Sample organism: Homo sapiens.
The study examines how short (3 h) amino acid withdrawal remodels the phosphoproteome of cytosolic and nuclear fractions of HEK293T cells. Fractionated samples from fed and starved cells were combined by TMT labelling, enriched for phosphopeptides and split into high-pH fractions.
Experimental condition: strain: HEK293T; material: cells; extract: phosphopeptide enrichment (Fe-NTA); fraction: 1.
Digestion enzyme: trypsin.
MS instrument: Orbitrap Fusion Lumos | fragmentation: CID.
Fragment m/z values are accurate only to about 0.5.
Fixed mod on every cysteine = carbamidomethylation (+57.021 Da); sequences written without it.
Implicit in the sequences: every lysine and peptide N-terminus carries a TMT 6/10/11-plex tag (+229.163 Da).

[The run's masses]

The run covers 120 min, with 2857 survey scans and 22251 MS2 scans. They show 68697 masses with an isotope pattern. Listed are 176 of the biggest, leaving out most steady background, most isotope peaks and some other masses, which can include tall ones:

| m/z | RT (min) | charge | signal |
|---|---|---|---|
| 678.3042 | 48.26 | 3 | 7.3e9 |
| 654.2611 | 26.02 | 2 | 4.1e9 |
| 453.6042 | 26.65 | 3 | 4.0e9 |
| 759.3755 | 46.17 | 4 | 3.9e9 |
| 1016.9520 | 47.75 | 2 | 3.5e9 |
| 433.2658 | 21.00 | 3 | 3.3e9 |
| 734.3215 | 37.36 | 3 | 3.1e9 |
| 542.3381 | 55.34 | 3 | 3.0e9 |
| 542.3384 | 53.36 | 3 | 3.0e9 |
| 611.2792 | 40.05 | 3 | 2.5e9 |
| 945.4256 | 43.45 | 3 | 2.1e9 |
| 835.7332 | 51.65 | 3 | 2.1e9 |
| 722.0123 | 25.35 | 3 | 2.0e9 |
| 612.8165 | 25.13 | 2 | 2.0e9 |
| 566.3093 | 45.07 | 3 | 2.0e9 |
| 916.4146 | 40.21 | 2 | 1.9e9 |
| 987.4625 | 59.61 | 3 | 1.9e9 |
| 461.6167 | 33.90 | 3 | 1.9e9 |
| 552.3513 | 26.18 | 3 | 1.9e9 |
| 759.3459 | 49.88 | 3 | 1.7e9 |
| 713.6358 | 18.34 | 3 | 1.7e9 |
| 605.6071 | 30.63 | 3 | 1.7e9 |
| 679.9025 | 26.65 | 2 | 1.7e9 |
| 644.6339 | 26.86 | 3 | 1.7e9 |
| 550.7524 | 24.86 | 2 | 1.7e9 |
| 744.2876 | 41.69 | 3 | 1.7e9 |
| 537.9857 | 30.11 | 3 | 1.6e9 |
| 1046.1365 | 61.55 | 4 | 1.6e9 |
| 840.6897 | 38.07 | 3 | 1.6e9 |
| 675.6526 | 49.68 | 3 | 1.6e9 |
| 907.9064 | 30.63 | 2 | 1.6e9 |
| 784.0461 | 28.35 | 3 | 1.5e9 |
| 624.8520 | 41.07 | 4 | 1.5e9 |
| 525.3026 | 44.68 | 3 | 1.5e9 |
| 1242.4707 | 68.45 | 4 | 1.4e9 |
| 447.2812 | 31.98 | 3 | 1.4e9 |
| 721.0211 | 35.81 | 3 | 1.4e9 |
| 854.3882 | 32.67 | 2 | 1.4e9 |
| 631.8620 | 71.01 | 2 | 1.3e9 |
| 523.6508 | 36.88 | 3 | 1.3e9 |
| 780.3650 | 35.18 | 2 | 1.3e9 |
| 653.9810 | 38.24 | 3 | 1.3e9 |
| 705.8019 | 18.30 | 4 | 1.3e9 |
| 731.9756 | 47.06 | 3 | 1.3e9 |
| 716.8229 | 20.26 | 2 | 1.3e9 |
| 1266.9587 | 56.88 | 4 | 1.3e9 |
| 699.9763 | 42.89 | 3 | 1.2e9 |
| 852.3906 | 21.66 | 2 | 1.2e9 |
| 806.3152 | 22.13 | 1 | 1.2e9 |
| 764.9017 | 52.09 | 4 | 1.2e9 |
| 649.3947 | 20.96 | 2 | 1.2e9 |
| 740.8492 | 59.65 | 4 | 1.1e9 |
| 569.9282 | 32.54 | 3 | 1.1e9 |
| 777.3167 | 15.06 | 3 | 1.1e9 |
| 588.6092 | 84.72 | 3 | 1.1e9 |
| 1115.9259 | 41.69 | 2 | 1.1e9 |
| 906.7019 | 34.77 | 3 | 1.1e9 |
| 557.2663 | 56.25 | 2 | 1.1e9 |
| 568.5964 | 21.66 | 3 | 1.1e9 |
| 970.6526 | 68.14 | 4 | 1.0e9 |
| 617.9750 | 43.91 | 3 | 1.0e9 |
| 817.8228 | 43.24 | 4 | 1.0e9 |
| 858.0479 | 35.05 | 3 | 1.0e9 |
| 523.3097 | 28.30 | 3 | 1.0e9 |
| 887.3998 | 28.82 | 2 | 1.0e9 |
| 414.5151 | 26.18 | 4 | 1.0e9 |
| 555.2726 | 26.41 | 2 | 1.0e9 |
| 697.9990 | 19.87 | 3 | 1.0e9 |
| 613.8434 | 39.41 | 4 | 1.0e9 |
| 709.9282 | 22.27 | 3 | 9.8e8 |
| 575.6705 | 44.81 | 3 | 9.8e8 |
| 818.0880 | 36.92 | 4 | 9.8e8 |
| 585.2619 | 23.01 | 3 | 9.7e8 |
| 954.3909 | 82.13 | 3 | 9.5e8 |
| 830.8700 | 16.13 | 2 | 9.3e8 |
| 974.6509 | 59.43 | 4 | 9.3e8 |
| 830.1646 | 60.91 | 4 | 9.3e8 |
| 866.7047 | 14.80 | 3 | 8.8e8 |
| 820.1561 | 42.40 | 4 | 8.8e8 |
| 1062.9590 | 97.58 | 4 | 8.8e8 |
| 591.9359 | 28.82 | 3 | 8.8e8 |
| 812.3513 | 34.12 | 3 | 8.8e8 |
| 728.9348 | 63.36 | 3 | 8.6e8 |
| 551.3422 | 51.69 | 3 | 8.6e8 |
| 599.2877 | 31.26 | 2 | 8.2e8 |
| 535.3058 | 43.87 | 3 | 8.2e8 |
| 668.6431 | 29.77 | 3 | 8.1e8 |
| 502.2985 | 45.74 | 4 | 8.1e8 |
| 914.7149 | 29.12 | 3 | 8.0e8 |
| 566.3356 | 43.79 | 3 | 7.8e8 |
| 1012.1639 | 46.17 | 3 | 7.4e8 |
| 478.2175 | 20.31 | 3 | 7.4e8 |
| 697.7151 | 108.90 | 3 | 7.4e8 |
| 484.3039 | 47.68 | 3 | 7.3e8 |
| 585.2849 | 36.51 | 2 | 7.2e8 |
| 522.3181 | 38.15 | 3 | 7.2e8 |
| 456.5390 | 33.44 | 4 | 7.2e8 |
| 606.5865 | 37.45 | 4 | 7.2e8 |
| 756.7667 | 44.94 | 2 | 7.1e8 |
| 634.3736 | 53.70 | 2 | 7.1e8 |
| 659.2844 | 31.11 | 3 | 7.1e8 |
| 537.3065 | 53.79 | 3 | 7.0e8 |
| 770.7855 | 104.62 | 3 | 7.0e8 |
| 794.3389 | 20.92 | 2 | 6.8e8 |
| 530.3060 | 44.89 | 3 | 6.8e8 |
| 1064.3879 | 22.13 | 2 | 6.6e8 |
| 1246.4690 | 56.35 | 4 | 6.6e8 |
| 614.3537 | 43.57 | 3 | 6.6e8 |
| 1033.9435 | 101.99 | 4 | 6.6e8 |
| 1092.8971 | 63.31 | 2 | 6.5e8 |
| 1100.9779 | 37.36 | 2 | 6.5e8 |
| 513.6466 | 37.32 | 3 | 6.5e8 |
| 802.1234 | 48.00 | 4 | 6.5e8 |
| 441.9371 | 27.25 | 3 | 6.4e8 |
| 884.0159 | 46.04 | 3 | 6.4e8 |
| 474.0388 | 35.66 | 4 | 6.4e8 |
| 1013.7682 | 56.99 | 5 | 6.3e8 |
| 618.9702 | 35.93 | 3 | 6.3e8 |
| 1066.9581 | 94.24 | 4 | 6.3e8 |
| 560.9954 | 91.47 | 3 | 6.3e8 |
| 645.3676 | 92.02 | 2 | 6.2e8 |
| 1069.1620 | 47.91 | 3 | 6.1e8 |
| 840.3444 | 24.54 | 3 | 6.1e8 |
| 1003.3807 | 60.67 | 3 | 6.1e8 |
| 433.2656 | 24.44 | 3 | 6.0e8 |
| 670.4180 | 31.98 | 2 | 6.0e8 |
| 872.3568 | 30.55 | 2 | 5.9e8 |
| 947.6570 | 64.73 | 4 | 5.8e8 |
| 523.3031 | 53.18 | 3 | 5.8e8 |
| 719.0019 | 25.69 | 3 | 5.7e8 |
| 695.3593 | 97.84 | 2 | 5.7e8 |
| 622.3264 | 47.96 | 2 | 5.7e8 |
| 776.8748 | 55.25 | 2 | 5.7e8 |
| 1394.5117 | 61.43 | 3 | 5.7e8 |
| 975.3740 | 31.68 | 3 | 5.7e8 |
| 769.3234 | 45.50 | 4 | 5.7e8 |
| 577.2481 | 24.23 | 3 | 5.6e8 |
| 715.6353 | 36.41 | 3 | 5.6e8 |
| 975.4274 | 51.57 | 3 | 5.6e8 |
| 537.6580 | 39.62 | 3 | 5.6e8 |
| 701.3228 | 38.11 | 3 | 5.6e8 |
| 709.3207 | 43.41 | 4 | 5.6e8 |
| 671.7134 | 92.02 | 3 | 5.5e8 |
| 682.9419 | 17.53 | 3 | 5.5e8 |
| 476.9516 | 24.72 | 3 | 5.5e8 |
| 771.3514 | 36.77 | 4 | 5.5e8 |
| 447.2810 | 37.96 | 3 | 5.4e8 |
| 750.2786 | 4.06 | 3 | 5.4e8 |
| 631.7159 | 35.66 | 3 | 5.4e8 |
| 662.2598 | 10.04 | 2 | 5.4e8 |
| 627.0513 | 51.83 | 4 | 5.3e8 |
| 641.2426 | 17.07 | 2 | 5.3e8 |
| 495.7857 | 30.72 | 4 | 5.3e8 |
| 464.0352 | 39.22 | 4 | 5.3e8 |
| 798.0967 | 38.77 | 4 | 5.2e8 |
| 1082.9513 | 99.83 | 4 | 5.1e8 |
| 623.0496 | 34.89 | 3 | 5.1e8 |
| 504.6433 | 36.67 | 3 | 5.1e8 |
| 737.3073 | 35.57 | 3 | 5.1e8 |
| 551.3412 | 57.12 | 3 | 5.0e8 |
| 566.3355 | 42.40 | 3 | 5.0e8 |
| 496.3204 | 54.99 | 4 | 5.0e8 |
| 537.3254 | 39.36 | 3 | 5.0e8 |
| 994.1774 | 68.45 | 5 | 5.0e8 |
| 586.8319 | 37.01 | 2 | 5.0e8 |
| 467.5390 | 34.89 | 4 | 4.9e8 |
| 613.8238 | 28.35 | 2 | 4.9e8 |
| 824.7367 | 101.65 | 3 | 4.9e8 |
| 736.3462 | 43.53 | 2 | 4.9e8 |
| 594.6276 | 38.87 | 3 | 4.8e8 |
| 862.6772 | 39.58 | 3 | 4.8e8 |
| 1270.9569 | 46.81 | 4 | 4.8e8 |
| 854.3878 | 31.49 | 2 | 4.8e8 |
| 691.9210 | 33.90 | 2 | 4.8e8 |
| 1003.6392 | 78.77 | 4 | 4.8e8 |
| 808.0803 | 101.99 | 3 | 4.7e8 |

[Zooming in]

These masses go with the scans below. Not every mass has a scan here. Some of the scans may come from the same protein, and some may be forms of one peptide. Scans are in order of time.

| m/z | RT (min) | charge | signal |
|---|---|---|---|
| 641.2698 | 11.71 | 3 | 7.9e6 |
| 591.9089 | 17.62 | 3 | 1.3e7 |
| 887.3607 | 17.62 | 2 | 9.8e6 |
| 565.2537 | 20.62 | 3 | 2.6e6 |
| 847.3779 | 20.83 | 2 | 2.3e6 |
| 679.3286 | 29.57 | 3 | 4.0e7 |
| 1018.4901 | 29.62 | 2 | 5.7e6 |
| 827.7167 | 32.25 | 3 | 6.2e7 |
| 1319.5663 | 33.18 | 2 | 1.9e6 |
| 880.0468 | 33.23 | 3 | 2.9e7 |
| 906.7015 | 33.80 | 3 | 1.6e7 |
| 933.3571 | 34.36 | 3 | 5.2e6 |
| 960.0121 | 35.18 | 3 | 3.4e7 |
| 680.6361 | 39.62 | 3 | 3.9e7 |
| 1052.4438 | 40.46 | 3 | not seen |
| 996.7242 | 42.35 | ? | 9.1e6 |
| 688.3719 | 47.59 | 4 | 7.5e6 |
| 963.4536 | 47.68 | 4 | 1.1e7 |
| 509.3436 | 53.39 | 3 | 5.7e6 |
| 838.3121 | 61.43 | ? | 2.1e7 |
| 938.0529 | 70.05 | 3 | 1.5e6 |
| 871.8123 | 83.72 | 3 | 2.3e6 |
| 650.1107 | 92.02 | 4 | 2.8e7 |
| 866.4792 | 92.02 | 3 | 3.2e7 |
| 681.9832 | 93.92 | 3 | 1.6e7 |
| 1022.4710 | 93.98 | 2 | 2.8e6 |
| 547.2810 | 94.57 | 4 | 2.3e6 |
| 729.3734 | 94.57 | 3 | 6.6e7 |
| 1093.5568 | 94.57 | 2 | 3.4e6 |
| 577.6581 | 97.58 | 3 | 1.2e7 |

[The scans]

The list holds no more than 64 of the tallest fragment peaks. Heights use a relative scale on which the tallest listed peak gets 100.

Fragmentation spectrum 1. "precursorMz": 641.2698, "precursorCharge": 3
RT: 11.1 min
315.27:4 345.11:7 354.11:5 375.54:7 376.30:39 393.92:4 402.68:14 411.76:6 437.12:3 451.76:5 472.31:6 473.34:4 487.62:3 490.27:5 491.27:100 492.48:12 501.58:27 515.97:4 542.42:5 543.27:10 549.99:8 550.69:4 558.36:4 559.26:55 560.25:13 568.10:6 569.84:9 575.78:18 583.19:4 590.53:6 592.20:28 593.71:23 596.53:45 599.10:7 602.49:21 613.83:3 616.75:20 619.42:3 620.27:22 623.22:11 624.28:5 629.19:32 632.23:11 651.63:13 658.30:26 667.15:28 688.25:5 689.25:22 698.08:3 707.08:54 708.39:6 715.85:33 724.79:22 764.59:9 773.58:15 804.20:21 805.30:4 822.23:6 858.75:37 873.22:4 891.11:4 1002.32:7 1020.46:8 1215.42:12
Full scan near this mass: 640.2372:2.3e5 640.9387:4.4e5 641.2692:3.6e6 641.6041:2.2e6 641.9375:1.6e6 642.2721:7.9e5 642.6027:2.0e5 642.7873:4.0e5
Best hit: NSQEDS[Phospho]EDSEDK isolated at M+1
How sure: 0.80
Alternative assignments: nothing close
Assigned peaks:
354.11,y4 2+
376.30,y1
411.76,y5 2+
491.27,y2
501.58,b7-H3PO4 2+
559.26,b3
560.25,b3 isotope
602.49,b9-H3PO4 2+
620.27,y3
651.63,b9 2+
667.15,b10-H3PO4 2+
688.25,b4
689.25,y4-H2O
715.85,b10 2+
773.58,b11 2+
822.23,y5
1020.46,y7-H3PO4
1215.42,y8-H2O

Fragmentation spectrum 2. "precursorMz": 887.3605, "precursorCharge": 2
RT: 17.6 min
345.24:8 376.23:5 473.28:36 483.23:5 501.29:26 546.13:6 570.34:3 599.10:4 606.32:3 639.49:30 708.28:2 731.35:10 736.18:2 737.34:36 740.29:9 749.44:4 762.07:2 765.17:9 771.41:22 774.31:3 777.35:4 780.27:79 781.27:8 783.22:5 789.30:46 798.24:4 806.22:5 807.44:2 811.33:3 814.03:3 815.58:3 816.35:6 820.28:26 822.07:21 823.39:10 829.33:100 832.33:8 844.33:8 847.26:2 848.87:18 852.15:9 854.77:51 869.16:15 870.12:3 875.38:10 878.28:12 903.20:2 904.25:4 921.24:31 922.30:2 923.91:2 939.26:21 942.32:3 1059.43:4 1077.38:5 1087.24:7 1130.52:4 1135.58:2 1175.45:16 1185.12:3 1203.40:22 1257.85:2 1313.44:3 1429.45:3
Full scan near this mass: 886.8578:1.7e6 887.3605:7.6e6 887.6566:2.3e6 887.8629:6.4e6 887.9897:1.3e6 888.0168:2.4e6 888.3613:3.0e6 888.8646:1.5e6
Best hit: DSS[Phospho]PSSS[Phospho]PS[Phospho]PK
How sure: 0.80
Alternative assignments: DS[Phospho]SPSSS[Phospho]PS[Phospho]PK (0.15)
The peaks do not settle the modification site.
Assigned peaks, assuming the first:
345.24,b1
376.23,y1
473.28,y2
501.29,b3-H3PO4
599.10,b3
639.49,y4-H3PO4
737.34,y4
765.17,b5-H2O
783.22,b5
806.22,y5-H3PO4
852.15,b6-H2O
878.28,precursor-H2O 2+
904.25,y5
939.26,b7-H3PO4
1077.38,y8-H3PO4
1175.45,y8
1203.40,b9-H3PO4
1429.45,y10

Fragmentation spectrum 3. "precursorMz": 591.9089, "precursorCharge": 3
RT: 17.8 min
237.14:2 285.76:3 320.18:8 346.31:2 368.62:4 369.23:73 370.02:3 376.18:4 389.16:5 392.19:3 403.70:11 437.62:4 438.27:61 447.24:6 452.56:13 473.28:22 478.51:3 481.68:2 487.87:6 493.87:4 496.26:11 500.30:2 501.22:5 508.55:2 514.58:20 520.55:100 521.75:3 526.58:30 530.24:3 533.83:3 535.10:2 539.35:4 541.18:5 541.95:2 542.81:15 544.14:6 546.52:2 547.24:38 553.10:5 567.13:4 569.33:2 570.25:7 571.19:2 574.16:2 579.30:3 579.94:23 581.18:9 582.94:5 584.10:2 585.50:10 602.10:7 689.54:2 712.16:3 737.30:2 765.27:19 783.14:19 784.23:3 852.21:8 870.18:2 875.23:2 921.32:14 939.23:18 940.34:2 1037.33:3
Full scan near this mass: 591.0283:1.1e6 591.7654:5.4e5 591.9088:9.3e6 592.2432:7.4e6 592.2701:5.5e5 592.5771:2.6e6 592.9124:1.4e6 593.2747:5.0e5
Best hit: DS[Phospho]SPSSS[Phospho]PS[Phospho]PK
How sure: 0.55
Alternative assignments: DSS[Phospho]PSSS[Phospho]PS[Phospho]PK (0.40)
The peaks do not settle the modification site.
Assigned peaks, assuming the first:
320.18,y4-H3PO4 2+
369.23,y4 2+
376.18,y1
392.19,b5 2+
403.70,y5-H3PO4 2+
447.24,y6-H3PO4 2+
452.56,y5 2+
473.28,y2
496.26,y6 2+
501.22,b3-H3PO4
539.35,y8-H3PO4 2+
582.94,y9-H3PO4 2+
737.30,y4
765.27,b5-H2O
783.14,b5
784.23,b5 isotope
939.23,b7-H3PO4
940.34,b7-H3PO4 isotope
1037.33,b7

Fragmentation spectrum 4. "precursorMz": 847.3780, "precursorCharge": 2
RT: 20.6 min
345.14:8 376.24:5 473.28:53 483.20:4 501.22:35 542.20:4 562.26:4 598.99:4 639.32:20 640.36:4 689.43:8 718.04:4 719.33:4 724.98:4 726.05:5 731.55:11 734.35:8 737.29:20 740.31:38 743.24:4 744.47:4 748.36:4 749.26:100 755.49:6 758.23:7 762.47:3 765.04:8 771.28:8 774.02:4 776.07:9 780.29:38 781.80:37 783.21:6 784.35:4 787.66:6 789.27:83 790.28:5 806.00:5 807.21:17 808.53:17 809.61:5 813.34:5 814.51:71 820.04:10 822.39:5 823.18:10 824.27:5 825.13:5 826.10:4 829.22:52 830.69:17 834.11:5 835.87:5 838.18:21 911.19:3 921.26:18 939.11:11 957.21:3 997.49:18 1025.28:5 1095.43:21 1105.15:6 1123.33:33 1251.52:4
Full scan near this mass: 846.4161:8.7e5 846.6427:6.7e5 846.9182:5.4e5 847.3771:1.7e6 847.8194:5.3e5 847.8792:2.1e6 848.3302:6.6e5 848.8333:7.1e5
Best hit: DSS[Phospho]PSSSPS[Phospho]PK
How sure: 0.80
Alternative assignments: DS[Phospho]SPSSSPS[Phospho]PK (0.15)
The peaks do not settle the modification site.
Assigned peaks, assuming the first:
345.14,b1
376.24,y1
473.28,y2
501.22,b3-H3PO4
542.20,y3-H3PO4
639.32,y4-H3PO4
719.33,y4-H2O
737.29,y4
783.21,b5
807.21,y5-NH3
813.34,y6-H3PO4
838.18,precursor-H2O 2+
939.11,b7-H2O
957.21,b7
997.49,y8-H3PO4
1095.43,y8
1123.33,b9-H3PO4
1251.52,y10-H3PO4

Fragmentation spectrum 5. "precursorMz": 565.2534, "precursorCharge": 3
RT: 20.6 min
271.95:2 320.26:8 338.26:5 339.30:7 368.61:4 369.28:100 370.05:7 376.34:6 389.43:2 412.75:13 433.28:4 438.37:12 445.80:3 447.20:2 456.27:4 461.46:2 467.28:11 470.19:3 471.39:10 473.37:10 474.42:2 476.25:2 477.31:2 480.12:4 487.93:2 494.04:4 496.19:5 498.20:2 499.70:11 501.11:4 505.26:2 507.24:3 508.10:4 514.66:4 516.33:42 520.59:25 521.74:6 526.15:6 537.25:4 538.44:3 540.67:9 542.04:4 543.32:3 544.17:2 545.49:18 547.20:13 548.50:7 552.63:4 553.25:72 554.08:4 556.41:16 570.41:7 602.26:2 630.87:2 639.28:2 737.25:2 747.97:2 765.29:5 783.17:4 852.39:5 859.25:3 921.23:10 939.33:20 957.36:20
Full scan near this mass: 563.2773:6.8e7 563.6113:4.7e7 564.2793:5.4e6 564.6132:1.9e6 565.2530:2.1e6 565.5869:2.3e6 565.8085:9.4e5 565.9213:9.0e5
Best hit: DSS[Phospho]PSSSPS[Phospho]PK
How sure: 0.70
Alternative assignments: DS[Phospho]SPSSSPS[Phospho]PK (0.30)
The peaks do not settle the modification site.
Assigned peaks, assuming the first:
320.26,y4-H3PO4 2+
369.28,y4 2+
376.34,y1
412.75,y5 2+
473.37,y2
474.42,y2 isotope
499.70,y7 2+ or y8-H3PO4 2+
548.50,y8 2+
852.39,b6-H2O
939.33,b7-H2O
957.36,b7

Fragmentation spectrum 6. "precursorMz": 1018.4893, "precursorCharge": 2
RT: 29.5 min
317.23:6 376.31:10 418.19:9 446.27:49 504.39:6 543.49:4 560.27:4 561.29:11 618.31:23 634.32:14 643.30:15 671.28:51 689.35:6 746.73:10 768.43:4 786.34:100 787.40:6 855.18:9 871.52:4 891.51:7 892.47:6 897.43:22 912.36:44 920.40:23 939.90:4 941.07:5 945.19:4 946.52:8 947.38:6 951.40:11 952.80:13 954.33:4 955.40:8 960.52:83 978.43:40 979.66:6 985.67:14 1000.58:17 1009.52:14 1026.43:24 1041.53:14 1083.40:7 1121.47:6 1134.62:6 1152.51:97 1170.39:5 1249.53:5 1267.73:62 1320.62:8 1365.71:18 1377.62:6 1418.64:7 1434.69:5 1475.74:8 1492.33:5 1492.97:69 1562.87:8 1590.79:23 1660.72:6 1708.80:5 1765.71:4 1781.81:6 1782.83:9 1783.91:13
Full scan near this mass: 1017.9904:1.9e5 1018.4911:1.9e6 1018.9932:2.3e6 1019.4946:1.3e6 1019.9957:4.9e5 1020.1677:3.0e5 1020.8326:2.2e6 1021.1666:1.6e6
Best hit: SEPQPEEGS[Phospho]PAGGQK
How sure: 0.99
Alternative assignments: nothing close
Assigned peaks:
317.23,b1
376.31,y1
418.19,a2
446.27,b2
504.39,y2
561.29,y3
618.31,y4
634.32,y11-H3PO4 2+
643.30,a4
671.28,b4
689.35,y5
746.73,y13-H3PO4 2+
786.34,y6
787.40,y6 isotope
897.43,b6
912.36,y8-H3PO4
1009.52,precursor-H2O 2+
1026.43,b7
1041.53,y9-H3PO4
1083.40,b8
1121.47,y9-H2O
1152.51,b9-H3PO4
1249.53,b10-H3PO4
1267.73,y11-H3PO4
1320.62,b11-H3PO4
1365.71,y11
1377.62,b12-H3PO4
1418.64,b11
1434.69,b13-H3PO4
1590.79,y13
1660.72,b14

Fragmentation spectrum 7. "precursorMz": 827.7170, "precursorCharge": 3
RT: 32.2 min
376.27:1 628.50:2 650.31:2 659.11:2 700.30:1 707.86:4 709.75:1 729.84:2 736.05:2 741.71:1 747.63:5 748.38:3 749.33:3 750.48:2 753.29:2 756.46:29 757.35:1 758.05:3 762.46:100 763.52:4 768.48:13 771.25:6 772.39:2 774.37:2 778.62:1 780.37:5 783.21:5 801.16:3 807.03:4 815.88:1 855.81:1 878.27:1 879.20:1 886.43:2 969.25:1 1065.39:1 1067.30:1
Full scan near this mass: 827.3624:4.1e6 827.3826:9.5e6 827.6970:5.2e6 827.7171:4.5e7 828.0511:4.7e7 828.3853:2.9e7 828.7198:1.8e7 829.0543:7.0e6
Best hit: ETS[Phospho]VSKEDT[Phospho]DHEEK
How sure: 0.50
Alternative assignments: ET[Phospho]SVSKEDT[Phospho]DHEEK (0.25); ETSVS[Phospho]KEDT[Phospho]DHEEK (0.05); ETS[Phospho]VS[Phospho]KEDTDHEEK (0.05)
The peaks do not settle the modification site.
Assigned peaks, assuming the first:
707.86,b8 2+
749.33,b9-H3PO4 2+
753.29,y4-H2O
771.25,y4
772.39,y4 isotope
807.03,b10-H3PO4 2+

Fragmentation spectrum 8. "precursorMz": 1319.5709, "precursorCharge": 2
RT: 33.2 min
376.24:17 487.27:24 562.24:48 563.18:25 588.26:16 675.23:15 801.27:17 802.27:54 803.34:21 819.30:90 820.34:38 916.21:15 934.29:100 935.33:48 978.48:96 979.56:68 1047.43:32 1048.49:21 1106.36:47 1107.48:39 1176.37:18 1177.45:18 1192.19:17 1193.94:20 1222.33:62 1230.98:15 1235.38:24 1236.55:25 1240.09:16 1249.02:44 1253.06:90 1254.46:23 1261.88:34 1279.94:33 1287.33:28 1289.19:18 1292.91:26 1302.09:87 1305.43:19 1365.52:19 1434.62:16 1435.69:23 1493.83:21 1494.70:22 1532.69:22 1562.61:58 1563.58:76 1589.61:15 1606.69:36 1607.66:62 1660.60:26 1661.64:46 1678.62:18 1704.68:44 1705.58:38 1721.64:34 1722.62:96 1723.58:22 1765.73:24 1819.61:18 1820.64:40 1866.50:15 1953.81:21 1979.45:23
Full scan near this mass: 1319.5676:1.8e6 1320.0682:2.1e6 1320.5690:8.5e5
Best hit: TGVTSTSDS[Phospho]EEEGDDQEGEK
How sure: 0.90
Alternative assignments: nothing close
Assigned peaks:
376.24,y1
487.27,b3
562.24,y3
588.26,b4
675.23,b5
801.27,y5-H2O
819.30,y5
820.34,y5 isotope
916.21,y6-H2O
934.29,y6
935.33,y6 isotope
978.48,b8
979.56,b8 isotope
1047.43,b9-H3PO4
1048.49,b9-H3PO4 isotope
1106.36,y8
1107.48,y8 isotope
1176.37,b10-H3PO4
1235.38,y9
1305.43,b11-H3PO4
1434.62,b12-H3PO4
1532.69,b12
1562.61,y12-H3PO4
1589.61,b13
1606.69,b14-H3PO4
1660.60,y12
1704.68,b14
1705.58,b14 isotope
1721.64,b15-H3PO4
1819.61,b15

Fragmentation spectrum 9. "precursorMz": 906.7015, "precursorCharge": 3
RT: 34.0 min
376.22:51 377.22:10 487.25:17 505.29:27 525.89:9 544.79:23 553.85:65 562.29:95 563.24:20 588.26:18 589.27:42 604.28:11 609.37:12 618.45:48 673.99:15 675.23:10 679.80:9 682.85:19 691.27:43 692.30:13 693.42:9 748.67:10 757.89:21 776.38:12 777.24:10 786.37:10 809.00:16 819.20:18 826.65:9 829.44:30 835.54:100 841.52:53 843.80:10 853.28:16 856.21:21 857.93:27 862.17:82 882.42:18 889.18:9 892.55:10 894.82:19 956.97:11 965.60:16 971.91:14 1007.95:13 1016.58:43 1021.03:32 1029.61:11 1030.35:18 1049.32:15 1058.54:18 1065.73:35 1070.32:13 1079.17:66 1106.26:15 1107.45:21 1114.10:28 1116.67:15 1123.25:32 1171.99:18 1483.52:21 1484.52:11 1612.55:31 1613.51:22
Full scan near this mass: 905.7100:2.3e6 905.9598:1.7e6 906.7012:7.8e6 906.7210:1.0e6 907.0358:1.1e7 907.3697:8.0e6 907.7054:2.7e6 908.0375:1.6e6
Relative to scan 8, this peptide measures about 79.96 Da heavier. Recurring here: that scan's b3, b4, y1 and y3. Shifted by that mass: scan 8's b12 to 1612.55.
Best hit: TGVTSTS[Phospho]DS[Phospho]EEEGDDQEGEK
How sure: 0.65
Alternative assignments: TGVTST[Phospho]SDS[Phospho]EEEGDDQEGEK (0.10); TGVTS[Phospho]TSDS[Phospho]EEEGDDQEGEK (0.10); TGVTST[Phospho]S[Phospho]DSEEEGDDQEGEK (0.05)
The peaks do not settle the modification site.
Assigned peaks, assuming the first:
376.22,y1
377.22,y1 isotope
487.25,b3
505.29,y2
553.85,y8 2+
562.29,y3
563.24,y3 isotope
588.26,b4
618.45,y9 2+
682.85,y10 2+
691.27,y4
692.30,y4 isotope
757.89,b12-H3PO4 2+
776.38,b6
786.37,b13-H3PO4 2+
835.54,b13 2+
843.80,b14-H3PO4 2+
965.60,b16-H3PO4 2+
971.91,y14 2+
1030.35,b17-H3PO4 2+ or a8
1049.32,y7
1058.54,b18-H3PO4 2+ or b8
1065.73,y16 2+
1079.17,b17 2+
1107.45,b18 2+ or y17-H2O 2+
1123.25,b19-H3PO4 2+
1171.99,b19 2+
1483.52,b11
1484.52,b11 isotope
1612.55,b12
1613.51,b12 isotope

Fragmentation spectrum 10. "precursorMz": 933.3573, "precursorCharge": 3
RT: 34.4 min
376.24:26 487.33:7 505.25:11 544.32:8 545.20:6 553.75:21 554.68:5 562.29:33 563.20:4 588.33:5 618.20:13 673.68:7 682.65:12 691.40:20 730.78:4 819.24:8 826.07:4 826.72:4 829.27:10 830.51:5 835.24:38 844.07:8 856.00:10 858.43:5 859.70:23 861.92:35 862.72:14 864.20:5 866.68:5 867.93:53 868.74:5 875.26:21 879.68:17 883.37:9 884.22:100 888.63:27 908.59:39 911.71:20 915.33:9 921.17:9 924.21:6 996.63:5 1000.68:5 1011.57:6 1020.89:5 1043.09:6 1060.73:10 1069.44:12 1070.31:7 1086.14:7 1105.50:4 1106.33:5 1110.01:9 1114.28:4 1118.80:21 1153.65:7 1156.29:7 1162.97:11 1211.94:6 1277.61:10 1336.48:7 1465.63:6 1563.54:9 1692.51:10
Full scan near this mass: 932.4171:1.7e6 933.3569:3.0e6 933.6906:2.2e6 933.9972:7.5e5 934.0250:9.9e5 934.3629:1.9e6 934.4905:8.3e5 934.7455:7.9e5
Best hit: TGVTS[Phospho]TS[Phospho]DS[Phospho]EEEGDDQEGEK
How sure: 0.40
Alternative assignments: TGVTS[Phospho]T[Phospho]S[Phospho]DSEEEGDDQEGEK (0.15); TGVTS[Phospho]T[Phospho]SDS[Phospho]EEEGDDQEGEK (0.15); TGVTST[Phospho]S[Phospho]DS[Phospho]EEEGDDQEGEK (0.10)
The peaks do not settle the modification site.
Assigned peaks, assuming the first:
376.24,y1
505.25,y2
544.32,y3-H2O
553.75,y8 2+
562.29,y3
563.20,y3 isotope
588.33,b4
618.20,y9 2+
682.65,y10 2+
691.40,y4
826.72,b13-H3PO4 2+
875.26,b13 2+
884.22,b14-H3PO4 2+
888.63,y13 2+
1110.01,b17-H2O 2+
1118.80,b17 2+
1156.29,y17 2+
1162.97,b19-H3PO4 2+
1211.94,b19 2+
1336.48,b10-H3PO4
1465.63,b11-H3PO4
1563.54,b11
1692.51,b12

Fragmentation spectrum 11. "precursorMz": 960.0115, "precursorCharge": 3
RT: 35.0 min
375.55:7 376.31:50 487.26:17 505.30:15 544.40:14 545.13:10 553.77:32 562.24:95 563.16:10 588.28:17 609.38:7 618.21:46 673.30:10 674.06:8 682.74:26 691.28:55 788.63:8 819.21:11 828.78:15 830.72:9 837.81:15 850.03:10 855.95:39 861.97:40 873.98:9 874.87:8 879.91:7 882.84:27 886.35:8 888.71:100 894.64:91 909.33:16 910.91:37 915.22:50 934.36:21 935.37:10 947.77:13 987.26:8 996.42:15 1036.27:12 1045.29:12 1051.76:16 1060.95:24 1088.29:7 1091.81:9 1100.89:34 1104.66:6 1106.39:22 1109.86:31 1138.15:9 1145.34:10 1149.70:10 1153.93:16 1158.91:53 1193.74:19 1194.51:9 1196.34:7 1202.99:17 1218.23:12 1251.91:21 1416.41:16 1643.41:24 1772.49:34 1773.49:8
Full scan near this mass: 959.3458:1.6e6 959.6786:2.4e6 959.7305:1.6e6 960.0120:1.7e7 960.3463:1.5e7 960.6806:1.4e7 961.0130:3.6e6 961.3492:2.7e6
Compared with scan 8, this peptide measures about 239.89 Da heavier. Recurring here: that scan's b3, b4, y1, y3, y6 and y8. Moved by the same mass: scan 8's b8 to 1218.23, b12 to 1772.49.
Best hit: TGVTS[Phospho]T[Phospho]S[Phospho]DS[Phospho]EEEGDDQEGEK
How sure: 0.65
Alternative assignments: TGVT[Phospho]S[Phospho]T[Phospho]SDS[Phospho]EEEGDDQEGEK (0.10); TGVT[Phospho]S[Phospho]TS[Phospho]DS[Phospho]EEEGDDQEGEK (0.10); TGVT[Phospho]S[Phospho]T[Phospho]S[Phospho]DSEEEGDDQEGEK (0.05)
The peaks do not settle the modification site.
Assigned peaks, assuming the first:
376.31,y1
487.26,b3
505.30,y2
553.77,y8 2+
562.24,y3
563.16,y3 isotope
588.28,b4
618.21,y9 2+
673.30,y4-H2O
682.74,y10 2+
691.28,y4
830.72,y12 2+
837.81,b12-H3PO4 2+
888.71,y13 2+
915.22,b13 2+
934.36,y6
935.37,y6 isotope
1045.29,b16-H3PO4 2+
1088.29,y8-H2O
1106.39,y8
1109.86,b17-H3PO4 2+
1138.15,b18-H3PO4 2+
1149.70,b17-H2O 2+
1158.91,b17 2+
1196.34,y17 2+
1202.99,b19-H3PO4 2+
1218.23,b8
1251.91,b19 2+
1416.41,b10-H3PO4
1643.41,b11
1772.49,b12
1773.49,b12 isotope

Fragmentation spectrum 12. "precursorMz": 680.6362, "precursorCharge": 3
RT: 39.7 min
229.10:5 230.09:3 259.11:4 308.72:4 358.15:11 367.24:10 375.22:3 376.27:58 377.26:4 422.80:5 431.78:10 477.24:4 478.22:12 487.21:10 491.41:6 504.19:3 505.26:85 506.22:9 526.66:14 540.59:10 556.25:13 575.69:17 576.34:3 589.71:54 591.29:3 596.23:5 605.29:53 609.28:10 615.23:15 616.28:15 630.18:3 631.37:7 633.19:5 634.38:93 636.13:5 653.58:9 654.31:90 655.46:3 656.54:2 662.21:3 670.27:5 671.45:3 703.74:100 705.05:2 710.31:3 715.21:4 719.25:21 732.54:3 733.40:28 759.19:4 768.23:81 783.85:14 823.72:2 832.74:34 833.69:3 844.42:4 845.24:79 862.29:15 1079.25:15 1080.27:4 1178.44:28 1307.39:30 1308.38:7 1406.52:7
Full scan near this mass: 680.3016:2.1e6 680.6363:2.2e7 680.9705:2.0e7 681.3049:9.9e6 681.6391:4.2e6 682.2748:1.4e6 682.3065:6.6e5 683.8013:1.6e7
Best hit: QS[Phospho]NAS[Phospho]SDVEVEEK
How sure: 0.45
Alternative assignments: QSNAS[Phospho]S[Phospho]DVEVEEK (0.30); QS[Phospho]NASS[Phospho]DVEVEEK (0.25)
The peaks do not settle the modification site.
Assigned peaks, assuming the first:
358.15,b1
367.24,y4 2+
376.27,y1
377.26,y1 isotope
431.78,y5 2+
487.21,y2-H2O
491.41,b7-H3PO4 2+
505.26,y2
506.22,y2 isotope
540.59,b7 2+ or b8-H3PO4 2+
589.71,b8 2+
605.29,b9-H3PO4 2+
634.38,y3
654.31,b9 2+
703.74,b10 2+
710.31,b4
719.25,b11-H3PO4 2+
733.40,y4
759.19,b11-H2O 2+
768.23,b11 2+
783.85,b12-H3PO4 2+
823.72,b12-H2O 2+
832.74,b12 2+
844.42,y5-H2O
862.29,y5
1079.25,b7
1080.27,b7 isotope
1178.44,b8
1307.39,b9
1308.38,b9 isotope
1406.52,b10

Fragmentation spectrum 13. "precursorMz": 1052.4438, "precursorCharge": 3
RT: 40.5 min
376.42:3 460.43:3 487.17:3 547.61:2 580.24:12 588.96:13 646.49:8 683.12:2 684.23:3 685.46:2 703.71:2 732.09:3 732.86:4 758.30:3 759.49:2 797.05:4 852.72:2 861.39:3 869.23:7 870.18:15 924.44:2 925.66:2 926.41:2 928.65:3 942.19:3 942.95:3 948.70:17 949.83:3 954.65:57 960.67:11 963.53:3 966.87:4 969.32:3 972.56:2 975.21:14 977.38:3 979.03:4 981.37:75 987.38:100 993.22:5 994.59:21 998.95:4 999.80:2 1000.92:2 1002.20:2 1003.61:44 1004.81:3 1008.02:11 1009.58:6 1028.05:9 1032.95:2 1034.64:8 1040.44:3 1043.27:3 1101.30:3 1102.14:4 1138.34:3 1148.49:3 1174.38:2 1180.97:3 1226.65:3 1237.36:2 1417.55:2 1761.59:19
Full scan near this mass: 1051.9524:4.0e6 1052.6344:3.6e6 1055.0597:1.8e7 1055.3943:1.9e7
Best hit: TGVTS[Phospho]TS[Phospho]DS[Phospho]EEEGDDQEGEKK
How sure: 0.35
Alternative assignments: TGVT[Phospho]STS[Phospho]DS[Phospho]EEEGDDQEGEKK (0.20); TGVTST[Phospho]S[Phospho]DS[Phospho]EEEGDDQEGEKK (0.10); TGVT[Phospho]S[Phospho]TSDS[Phospho]EEEGDDQEGEKK (0.05)
The peaks do not settle the modification site.
Assigned peaks, assuming the first:
376.42,y1
460.43,y4 2+
487.17,b3
588.96,y6 2+
646.49,y7 2+
758.30,b6-H3PO4
759.49,b6-H3PO4 isotope
797.05,y10 2+
861.39,y11 2+
960.67,y13-H3PO4 2+
981.37,b15-H2O 2+
1009.58,y13 2+
1040.44,b8-H3PO4

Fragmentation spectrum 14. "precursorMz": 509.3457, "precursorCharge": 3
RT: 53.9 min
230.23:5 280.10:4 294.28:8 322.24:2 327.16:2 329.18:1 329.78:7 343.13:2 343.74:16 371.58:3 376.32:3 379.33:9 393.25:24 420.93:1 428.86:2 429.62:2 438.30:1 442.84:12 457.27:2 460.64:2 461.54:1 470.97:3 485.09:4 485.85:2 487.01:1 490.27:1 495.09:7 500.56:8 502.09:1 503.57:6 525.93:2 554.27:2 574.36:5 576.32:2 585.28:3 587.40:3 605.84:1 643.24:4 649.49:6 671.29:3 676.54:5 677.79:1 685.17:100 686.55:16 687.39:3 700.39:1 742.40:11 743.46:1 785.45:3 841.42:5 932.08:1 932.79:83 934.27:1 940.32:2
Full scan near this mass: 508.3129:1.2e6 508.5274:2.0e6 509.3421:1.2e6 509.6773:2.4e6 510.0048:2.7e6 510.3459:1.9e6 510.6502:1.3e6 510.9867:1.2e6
Best hit: no reliable match

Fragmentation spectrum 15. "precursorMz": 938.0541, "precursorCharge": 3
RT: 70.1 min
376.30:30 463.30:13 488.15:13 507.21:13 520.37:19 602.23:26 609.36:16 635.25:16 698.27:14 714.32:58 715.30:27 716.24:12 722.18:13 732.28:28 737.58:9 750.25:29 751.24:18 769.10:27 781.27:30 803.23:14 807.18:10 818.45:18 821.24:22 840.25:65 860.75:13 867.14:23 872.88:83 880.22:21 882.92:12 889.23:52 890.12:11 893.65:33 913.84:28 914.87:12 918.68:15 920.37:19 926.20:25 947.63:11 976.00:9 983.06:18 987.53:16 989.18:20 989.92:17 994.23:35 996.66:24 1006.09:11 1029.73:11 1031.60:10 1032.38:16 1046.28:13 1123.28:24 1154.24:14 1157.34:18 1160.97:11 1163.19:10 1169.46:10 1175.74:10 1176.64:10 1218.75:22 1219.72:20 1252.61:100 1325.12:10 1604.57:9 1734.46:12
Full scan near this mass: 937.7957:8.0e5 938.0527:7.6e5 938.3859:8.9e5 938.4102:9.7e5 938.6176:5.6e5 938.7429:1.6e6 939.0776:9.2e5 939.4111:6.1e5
Best hit: EDDEEEEDEDASGGDQDQEERR isolated at M+1
How sure: 0.30
Alternative assignments: nothing close
Assigned peaks:
732.28,y13 2+
818.45,y21 3+
840.25,b13 2+
918.68,y16 2+
926.20,b15 2+
983.06,y17 2+
1169.46,y20 2+
1176.64,b19 2+
1604.57,b12-H2O

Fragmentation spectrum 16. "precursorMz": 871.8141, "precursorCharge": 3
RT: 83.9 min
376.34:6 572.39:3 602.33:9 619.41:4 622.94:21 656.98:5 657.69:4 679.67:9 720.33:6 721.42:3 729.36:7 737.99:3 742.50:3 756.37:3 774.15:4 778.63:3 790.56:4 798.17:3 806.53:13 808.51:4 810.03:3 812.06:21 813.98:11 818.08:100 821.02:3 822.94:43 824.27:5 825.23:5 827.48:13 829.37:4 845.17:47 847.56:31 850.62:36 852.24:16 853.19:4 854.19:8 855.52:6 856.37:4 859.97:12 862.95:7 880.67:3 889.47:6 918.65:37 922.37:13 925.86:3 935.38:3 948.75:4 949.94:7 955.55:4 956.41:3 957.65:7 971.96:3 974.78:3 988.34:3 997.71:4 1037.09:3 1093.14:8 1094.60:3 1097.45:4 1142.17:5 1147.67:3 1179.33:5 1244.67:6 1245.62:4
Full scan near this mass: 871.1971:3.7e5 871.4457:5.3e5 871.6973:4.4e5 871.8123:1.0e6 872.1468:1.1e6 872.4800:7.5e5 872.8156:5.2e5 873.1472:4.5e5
Best hit: TPLSQSM[Oxidation]S[Phospho]VLPTSKPEK
How sure: 0.45
Alternative assignments: TPLSQS[Phospho]M[Oxidation]SVLPTSKPEK (0.35); TPLS[Phospho]QSM[Oxidation]SVLPTSKPEK (0.15)
The peaks do not settle the modification site.
Assigned peaks, assuming the first:
376.34,y1
602.33,y3
622.94,y7 2+
679.67,y8 2+
756.37,b5
880.67,y12-H3PO4 2+
957.65,b14-H3PO4 2+
1037.09,y14 2+
1093.14,y16-H3PO4 2+
1142.17,y16 2+
1147.67,y6
1244.67,y7
1245.62,y7 isotope

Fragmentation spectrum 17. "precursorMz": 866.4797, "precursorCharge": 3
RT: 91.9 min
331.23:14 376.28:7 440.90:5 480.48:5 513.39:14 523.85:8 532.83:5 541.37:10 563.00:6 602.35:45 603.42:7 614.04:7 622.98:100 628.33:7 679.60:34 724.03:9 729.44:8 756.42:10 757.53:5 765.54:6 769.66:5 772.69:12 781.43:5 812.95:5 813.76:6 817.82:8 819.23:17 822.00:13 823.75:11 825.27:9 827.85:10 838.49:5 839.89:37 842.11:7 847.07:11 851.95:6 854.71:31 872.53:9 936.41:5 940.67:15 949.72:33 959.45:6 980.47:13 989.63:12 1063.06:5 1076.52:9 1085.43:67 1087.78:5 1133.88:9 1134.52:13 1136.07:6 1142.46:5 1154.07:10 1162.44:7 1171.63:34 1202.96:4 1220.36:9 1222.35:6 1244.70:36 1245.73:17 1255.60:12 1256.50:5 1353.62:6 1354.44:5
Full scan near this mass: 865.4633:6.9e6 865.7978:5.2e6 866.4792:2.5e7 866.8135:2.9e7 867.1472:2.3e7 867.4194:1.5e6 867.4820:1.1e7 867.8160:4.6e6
Best hit: TPLSQS[Phospho]MSVLPTSKPEK
How sure: 0.85
Alternative assignments: TPLSQSMS[Phospho]VLPTSKPEK (0.10)
The peaks do not settle the modification site.
Assigned peaks, assuming the first:
331.23,b1
376.28,y1
513.39,a3
523.85,y5 2+
541.37,b3
602.35,y3
603.42,y3 isotope
622.98,y7 2+
679.60,y8 2+
724.03,y15 3+ or y16-H3PO4 3+
729.44,y9 2+
756.42,b5
757.53,b5 isotope
772.69,y10 2+
838.49,y11 2+
872.53,y12-H3PO4 2+
949.72,b14-H3PO4 2+
989.63,b14-H2O 2+
1063.06,b16-H3PO4 2+
1076.52,y15-H2O 2+
1085.43,y15 2+
1134.52,y16 2+
1244.70,y7
1245.73,y7 isotope
1255.60,b10-H3PO4
1256.50,b10-H3PO4 isotope
1353.62,b10
1354.44,b10 isotope

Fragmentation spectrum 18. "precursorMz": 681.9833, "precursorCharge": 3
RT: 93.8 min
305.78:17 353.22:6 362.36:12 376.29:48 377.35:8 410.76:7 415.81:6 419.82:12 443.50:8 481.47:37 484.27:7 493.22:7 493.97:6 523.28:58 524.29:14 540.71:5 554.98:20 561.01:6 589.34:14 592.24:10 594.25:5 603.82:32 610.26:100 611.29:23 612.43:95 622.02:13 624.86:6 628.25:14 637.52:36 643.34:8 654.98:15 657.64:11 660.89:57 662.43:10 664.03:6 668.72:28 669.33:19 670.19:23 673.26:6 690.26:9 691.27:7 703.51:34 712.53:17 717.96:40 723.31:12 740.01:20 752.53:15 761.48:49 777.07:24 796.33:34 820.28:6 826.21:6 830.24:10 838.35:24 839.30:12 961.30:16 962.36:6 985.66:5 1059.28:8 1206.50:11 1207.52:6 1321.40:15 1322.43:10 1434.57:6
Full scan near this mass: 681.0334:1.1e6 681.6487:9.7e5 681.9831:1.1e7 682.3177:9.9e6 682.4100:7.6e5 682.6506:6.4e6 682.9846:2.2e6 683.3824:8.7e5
Best hit: NNMTAS[Phospho]MFDLSM[Oxidation]K
How sure: 0.90
Alternative assignments: NNMT[Phospho]ASMFDLSM[Oxidation]K (0.05)
The peaks do not settle the modification site.
Assigned peaks, assuming the first:
305.78,y3 2+
362.36,y4 2+
376.29,y1
377.35,y1 isotope
415.81,b6-H3PO4 2+
419.82,y5 2+
481.47,b7-H3PO4 2+
484.27,y6-H2O 2+
493.22,y6 2+
523.28,y2
524.29,y2 isotope
554.98,b8-H3PO4 2+
589.34,b3
592.24,y3-H2O
603.82,b8 2+
610.26,y3
611.29,y3 isotope
612.43,b9-H3PO4 2+
660.89,b9 2+
668.72,b10-H3PO4 2+ or y9-H2O 2+
673.26,b4-NH3
690.26,b4
712.53,b11-H3PO4 2+
717.96,b10 2+
723.31,y4
752.53,b11-H2O 2+
761.48,b11 2+ or b5
820.28,y5-H2O
830.24,b6-H3PO4
838.35,y5
839.30,y5 isotope
961.30,b7-H3PO4
962.36,b7-H3PO4 isotope
985.66,y6
1059.28,b7
1206.50,b8
1207.52,b8 isotope
1321.40,b9
1322.43,b9 isotope
1434.57,b10

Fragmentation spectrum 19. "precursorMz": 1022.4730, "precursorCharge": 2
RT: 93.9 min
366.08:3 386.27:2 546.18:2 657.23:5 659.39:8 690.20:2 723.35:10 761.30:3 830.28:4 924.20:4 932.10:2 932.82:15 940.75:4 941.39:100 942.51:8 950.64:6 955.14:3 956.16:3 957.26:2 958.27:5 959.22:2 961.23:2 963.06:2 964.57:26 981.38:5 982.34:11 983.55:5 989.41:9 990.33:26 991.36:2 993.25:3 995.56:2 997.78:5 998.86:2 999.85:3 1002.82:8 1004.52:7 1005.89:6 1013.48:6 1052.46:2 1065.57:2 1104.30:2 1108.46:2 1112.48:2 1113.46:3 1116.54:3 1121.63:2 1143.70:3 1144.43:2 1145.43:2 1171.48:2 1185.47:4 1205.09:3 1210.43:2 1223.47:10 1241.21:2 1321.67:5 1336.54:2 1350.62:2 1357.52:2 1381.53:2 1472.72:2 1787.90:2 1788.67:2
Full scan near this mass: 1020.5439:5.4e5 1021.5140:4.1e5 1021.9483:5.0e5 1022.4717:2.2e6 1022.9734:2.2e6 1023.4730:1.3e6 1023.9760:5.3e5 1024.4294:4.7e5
The same neutral mass as scan 18, at another charge and at about the same time. Recurring here: scan 18's b4, b9 and y4.
Best hit: NNMTAS[Phospho]MFDLSM[Oxidation]K
How sure: 0.90
Alternative assignments: nothing close
Assigned peaks:
690.20,b4
723.35,y4
761.30,b5
830.28,b6-H3PO4
1013.48,precursor-H2O 2+
1108.46,b8-H3PO4
1116.54,y7
1185.47,y8-H3PO4
1223.47,b9-H3PO4
1321.67,b9
1357.52,y10-H3PO4

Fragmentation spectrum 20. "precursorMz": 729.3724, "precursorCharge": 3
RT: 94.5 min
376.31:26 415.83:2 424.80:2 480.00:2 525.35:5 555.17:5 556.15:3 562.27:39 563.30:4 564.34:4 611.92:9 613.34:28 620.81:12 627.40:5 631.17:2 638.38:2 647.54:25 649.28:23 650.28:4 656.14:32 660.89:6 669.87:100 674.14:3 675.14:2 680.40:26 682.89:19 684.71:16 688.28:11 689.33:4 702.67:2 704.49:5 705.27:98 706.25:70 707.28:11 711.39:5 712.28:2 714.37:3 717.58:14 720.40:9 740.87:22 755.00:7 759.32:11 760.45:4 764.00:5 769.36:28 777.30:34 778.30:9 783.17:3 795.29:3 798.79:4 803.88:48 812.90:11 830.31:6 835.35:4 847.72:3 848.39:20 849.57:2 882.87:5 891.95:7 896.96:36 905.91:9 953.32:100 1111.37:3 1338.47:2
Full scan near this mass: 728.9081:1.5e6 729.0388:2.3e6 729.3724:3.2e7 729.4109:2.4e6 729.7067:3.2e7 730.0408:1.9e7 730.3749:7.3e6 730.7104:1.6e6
Best hit: HLFSS[Phospho]TENLAAGSWK
How sure: 0.40
Alternative assignments: HLFS[Phospho]STENLAAGSWK (0.35); HLFSST[Phospho]ENLAAGSWK (0.20)
The peaks do not settle the modification site.
Assigned peaks, assuming the first:
376.31,y1
424.80,y6 2+
562.27,y2
563.30,y2 isotope
613.34,b8 2+
620.81,b9-H3PO4 2+
627.40,b3
649.28,y3
650.28,y3 isotope
656.14,b10-H3PO4 2+
669.87,b9 2+
688.28,y4-H2O or y11-H3PO4 2+
705.27,b10 2+
714.37,b4
720.40,b12-H3PO4 2+
740.87,b11 2+
759.32,y5-H2O
760.45,y5-H2O isotope
764.00,b13-H3PO4 2+
769.36,b12 2+
777.30,y5
778.30,y5 isotope
803.88,b13-H2O 2+
812.90,b13 2+
830.31,y6-H2O
848.39,y6
849.57,y6 isotope
896.96,b14-H2O 2+
905.91,b14 2+
1111.37,b7
1338.47,b9

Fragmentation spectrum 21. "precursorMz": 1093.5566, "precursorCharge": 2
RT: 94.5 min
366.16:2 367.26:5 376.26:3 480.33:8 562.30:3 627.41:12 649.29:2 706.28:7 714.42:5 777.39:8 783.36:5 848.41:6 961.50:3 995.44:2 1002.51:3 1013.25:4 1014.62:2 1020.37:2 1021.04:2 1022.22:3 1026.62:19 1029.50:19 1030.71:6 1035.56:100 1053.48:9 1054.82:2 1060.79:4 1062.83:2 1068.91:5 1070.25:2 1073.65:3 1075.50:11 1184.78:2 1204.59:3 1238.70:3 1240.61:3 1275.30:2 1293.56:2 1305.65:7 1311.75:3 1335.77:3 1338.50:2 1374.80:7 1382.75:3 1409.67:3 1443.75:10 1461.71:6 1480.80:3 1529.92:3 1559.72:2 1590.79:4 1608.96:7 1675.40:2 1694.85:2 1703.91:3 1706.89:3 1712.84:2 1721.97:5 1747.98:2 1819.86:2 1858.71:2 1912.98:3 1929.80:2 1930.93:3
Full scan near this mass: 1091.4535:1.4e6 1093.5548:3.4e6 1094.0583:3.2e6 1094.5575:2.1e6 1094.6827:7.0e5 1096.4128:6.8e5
Best hit: HLFSS[Phospho]TENLAAGSWK
How sure: 0.90
Alternative assignments: nothing close
Assigned peaks:
367.26,b1
376.26,y1
480.33,b2
562.30,y2
627.41,b3
649.29,y3
706.28,y4
714.42,b4
777.39,y5
783.36,b5-H3PO4
848.41,y6
961.50,y7
1075.50,y8
1204.59,y9
1240.61,b9-H3PO4
1305.65,y10
1311.75,b10-H3PO4
1338.50,b9
1374.80,y11-H3PO4
1382.75,b11-H3PO4
1409.67,b10
1461.71,y12-H3PO4
1480.80,b11
1559.72,y12
1706.89,y13
1712.84,b14-H3PO4
1721.97,y14-H3PO4
1819.86,y14

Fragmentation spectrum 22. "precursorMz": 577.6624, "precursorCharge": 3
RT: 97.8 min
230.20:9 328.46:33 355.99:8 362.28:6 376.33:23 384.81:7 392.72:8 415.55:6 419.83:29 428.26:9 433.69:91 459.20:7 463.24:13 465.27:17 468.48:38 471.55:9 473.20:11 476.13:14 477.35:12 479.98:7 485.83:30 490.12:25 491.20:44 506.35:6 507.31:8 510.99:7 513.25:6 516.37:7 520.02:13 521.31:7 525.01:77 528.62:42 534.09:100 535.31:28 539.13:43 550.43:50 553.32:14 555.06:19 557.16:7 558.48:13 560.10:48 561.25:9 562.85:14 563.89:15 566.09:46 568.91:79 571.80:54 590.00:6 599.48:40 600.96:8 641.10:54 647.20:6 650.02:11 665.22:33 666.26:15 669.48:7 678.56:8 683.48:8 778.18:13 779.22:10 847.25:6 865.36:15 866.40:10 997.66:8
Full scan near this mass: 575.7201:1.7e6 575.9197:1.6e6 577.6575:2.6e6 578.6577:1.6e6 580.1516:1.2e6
Best hit: RSS[Phospho]LLSLMTGK
How sure: 0.65
Alternative assignments: RS[Phospho]SLLSLMTGK (0.25)
The peaks do not settle the modification site.
Assigned peaks, assuming the first:
376.33,y1
384.81,b5-H3PO4 2+
428.26,b6-H3PO4 2+
433.69,b5 2+ or y6 2+
473.20,b2
490.12,y7 2+
534.09,y3
550.43,b8-H3PO4 2+
571.80,precursor-H2O 3+
599.48,b8 2+
600.96,b9-H3PO4 2+
647.20,y4-H2O
650.02,b9 2+
665.22,y4
666.26,y4 isotope
678.56,b10 2+
778.18,y5
865.36,y6

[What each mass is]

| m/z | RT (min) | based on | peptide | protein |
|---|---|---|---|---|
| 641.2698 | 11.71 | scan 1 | NSQEDS[Phospho]EDSEDK isolated at M+1 (uncertain) | NUCKS1, if the peptide is right |
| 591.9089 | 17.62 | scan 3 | DS[Phospho]SPSSS[Phospho]PS[Phospho]PK (site uncertain) | RAB11FIP1 |
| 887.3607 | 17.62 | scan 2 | DSS[Phospho]PSSS[Phospho]PS[Phospho]PK (site uncertain) | RAB11FIP1 |
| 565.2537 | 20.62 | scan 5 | DSS[Phospho]PSSSPS[Phospho]PK (site uncertain) | RAB11FIP1 |
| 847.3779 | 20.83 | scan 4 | DSS[Phospho]PSSSPS[Phospho]PK (site uncertain) | RAB11FIP1 |
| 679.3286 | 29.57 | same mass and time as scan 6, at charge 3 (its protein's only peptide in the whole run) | SEPQPEEGS[Phospho]PAGGQK | DNMT3A (rests on one peptide) |
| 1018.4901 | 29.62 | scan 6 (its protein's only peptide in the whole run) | SEPQPEEGS[Phospho]PAGGQK | DNMT3A (rests on one peptide) |
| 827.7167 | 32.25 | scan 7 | ETS[Phospho]VSKEDT[Phospho]DHEEK (site uncertain) | PSIP1 |
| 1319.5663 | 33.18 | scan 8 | TGVTSTSDS[Phospho]EEEGDDQEGEK | PSIP1 |
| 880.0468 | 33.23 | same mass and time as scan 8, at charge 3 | TGVTSTSDS[Phospho]EEEGDDQEGEK | PSIP1 |
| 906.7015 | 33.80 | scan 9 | TGVTSTS[Phospho]DS[Phospho]EEEGDDQEGEK (site uncertain) | PSIP1 |
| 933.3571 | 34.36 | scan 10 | TGVTS[Phospho]TS[Phospho]DS[Phospho]EEEGDDQEGEK (site uncertain) | PSIP1 |
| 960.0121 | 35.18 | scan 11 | TGVTS[Phospho]T[Phospho]S[Phospho]DS[Phospho]EEEGDDQEGEK (site uncertain) | PSIP1 |
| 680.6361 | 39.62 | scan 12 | QS[Phospho]NAS[Phospho]SDVEVEEK (site uncertain) | PSIP1 |
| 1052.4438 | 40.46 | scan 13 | TGVTS[Phospho]TS[Phospho]DS[Phospho]EEEGDDQEGEKK (only a guess) | PSIP1, if the peptide is right |
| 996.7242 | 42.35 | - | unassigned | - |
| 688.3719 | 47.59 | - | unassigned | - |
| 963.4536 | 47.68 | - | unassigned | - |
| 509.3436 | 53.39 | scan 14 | unassigned | - |
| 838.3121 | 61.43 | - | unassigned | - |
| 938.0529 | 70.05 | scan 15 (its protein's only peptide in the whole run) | EDDEEEEDEDASGGDQDQEERR isolated at M+1 (only a guess) | RAD21, if the peptide is right (rests on one peptide) |
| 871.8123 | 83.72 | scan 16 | TPLSQSM[Oxidation]S[Phospho]VLPTSKPEK (site uncertain) | RAB11FIP1 |
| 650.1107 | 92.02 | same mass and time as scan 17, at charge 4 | TPLSQS[Phospho]MSVLPTSKPEK (site uncertain) | RAB11FIP1 |
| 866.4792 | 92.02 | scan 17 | TPLSQS[Phospho]MSVLPTSKPEK (site uncertain) | RAB11FIP1 |
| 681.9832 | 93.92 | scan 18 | NNMTAS[Phospho]MFDLSM[Oxidation]K (site uncertain) | RAB11FIP1 (or a close relative) |
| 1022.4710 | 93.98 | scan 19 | NNMTAS[Phospho]MFDLSM[Oxidation]K | RAB11FIP1 (or a close relative) |
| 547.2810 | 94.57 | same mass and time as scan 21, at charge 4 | HLFSS[Phospho]TENLAAGSWK | RAB11FIP1 |
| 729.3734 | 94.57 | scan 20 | HLFSS[Phospho]TENLAAGSWK (site uncertain) | RAB11FIP1 |
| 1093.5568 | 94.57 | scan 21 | HLFSS[Phospho]TENLAAGSWK | RAB11FIP1 |
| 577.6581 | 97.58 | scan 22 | RSS[Phospho]LLSLMTGK (site uncertain) | RAB11FIP1 |

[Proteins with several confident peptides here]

- Scans 2, 3, 4, 5, 16, 17, 18, 19, 20, 21 and 22: 5 peptides of Rab11 family-interacting protein 1 (RAB11FIP1, Q6WKZ4). These scans cover residues 151-163, 229-245, 337-347, 353-367 and 433-443 of its 1283 residues. 1 of the peptides could also come from a close relative.
- Scans 7, 8, 9, 10, 11 and 12: 3 peptides of PC4 and SFRS1-interacting protein (PSIP1, O75475). These scans cover residues 101-127 and 267-286 of its 530 residues. Scan 13 may belong here too.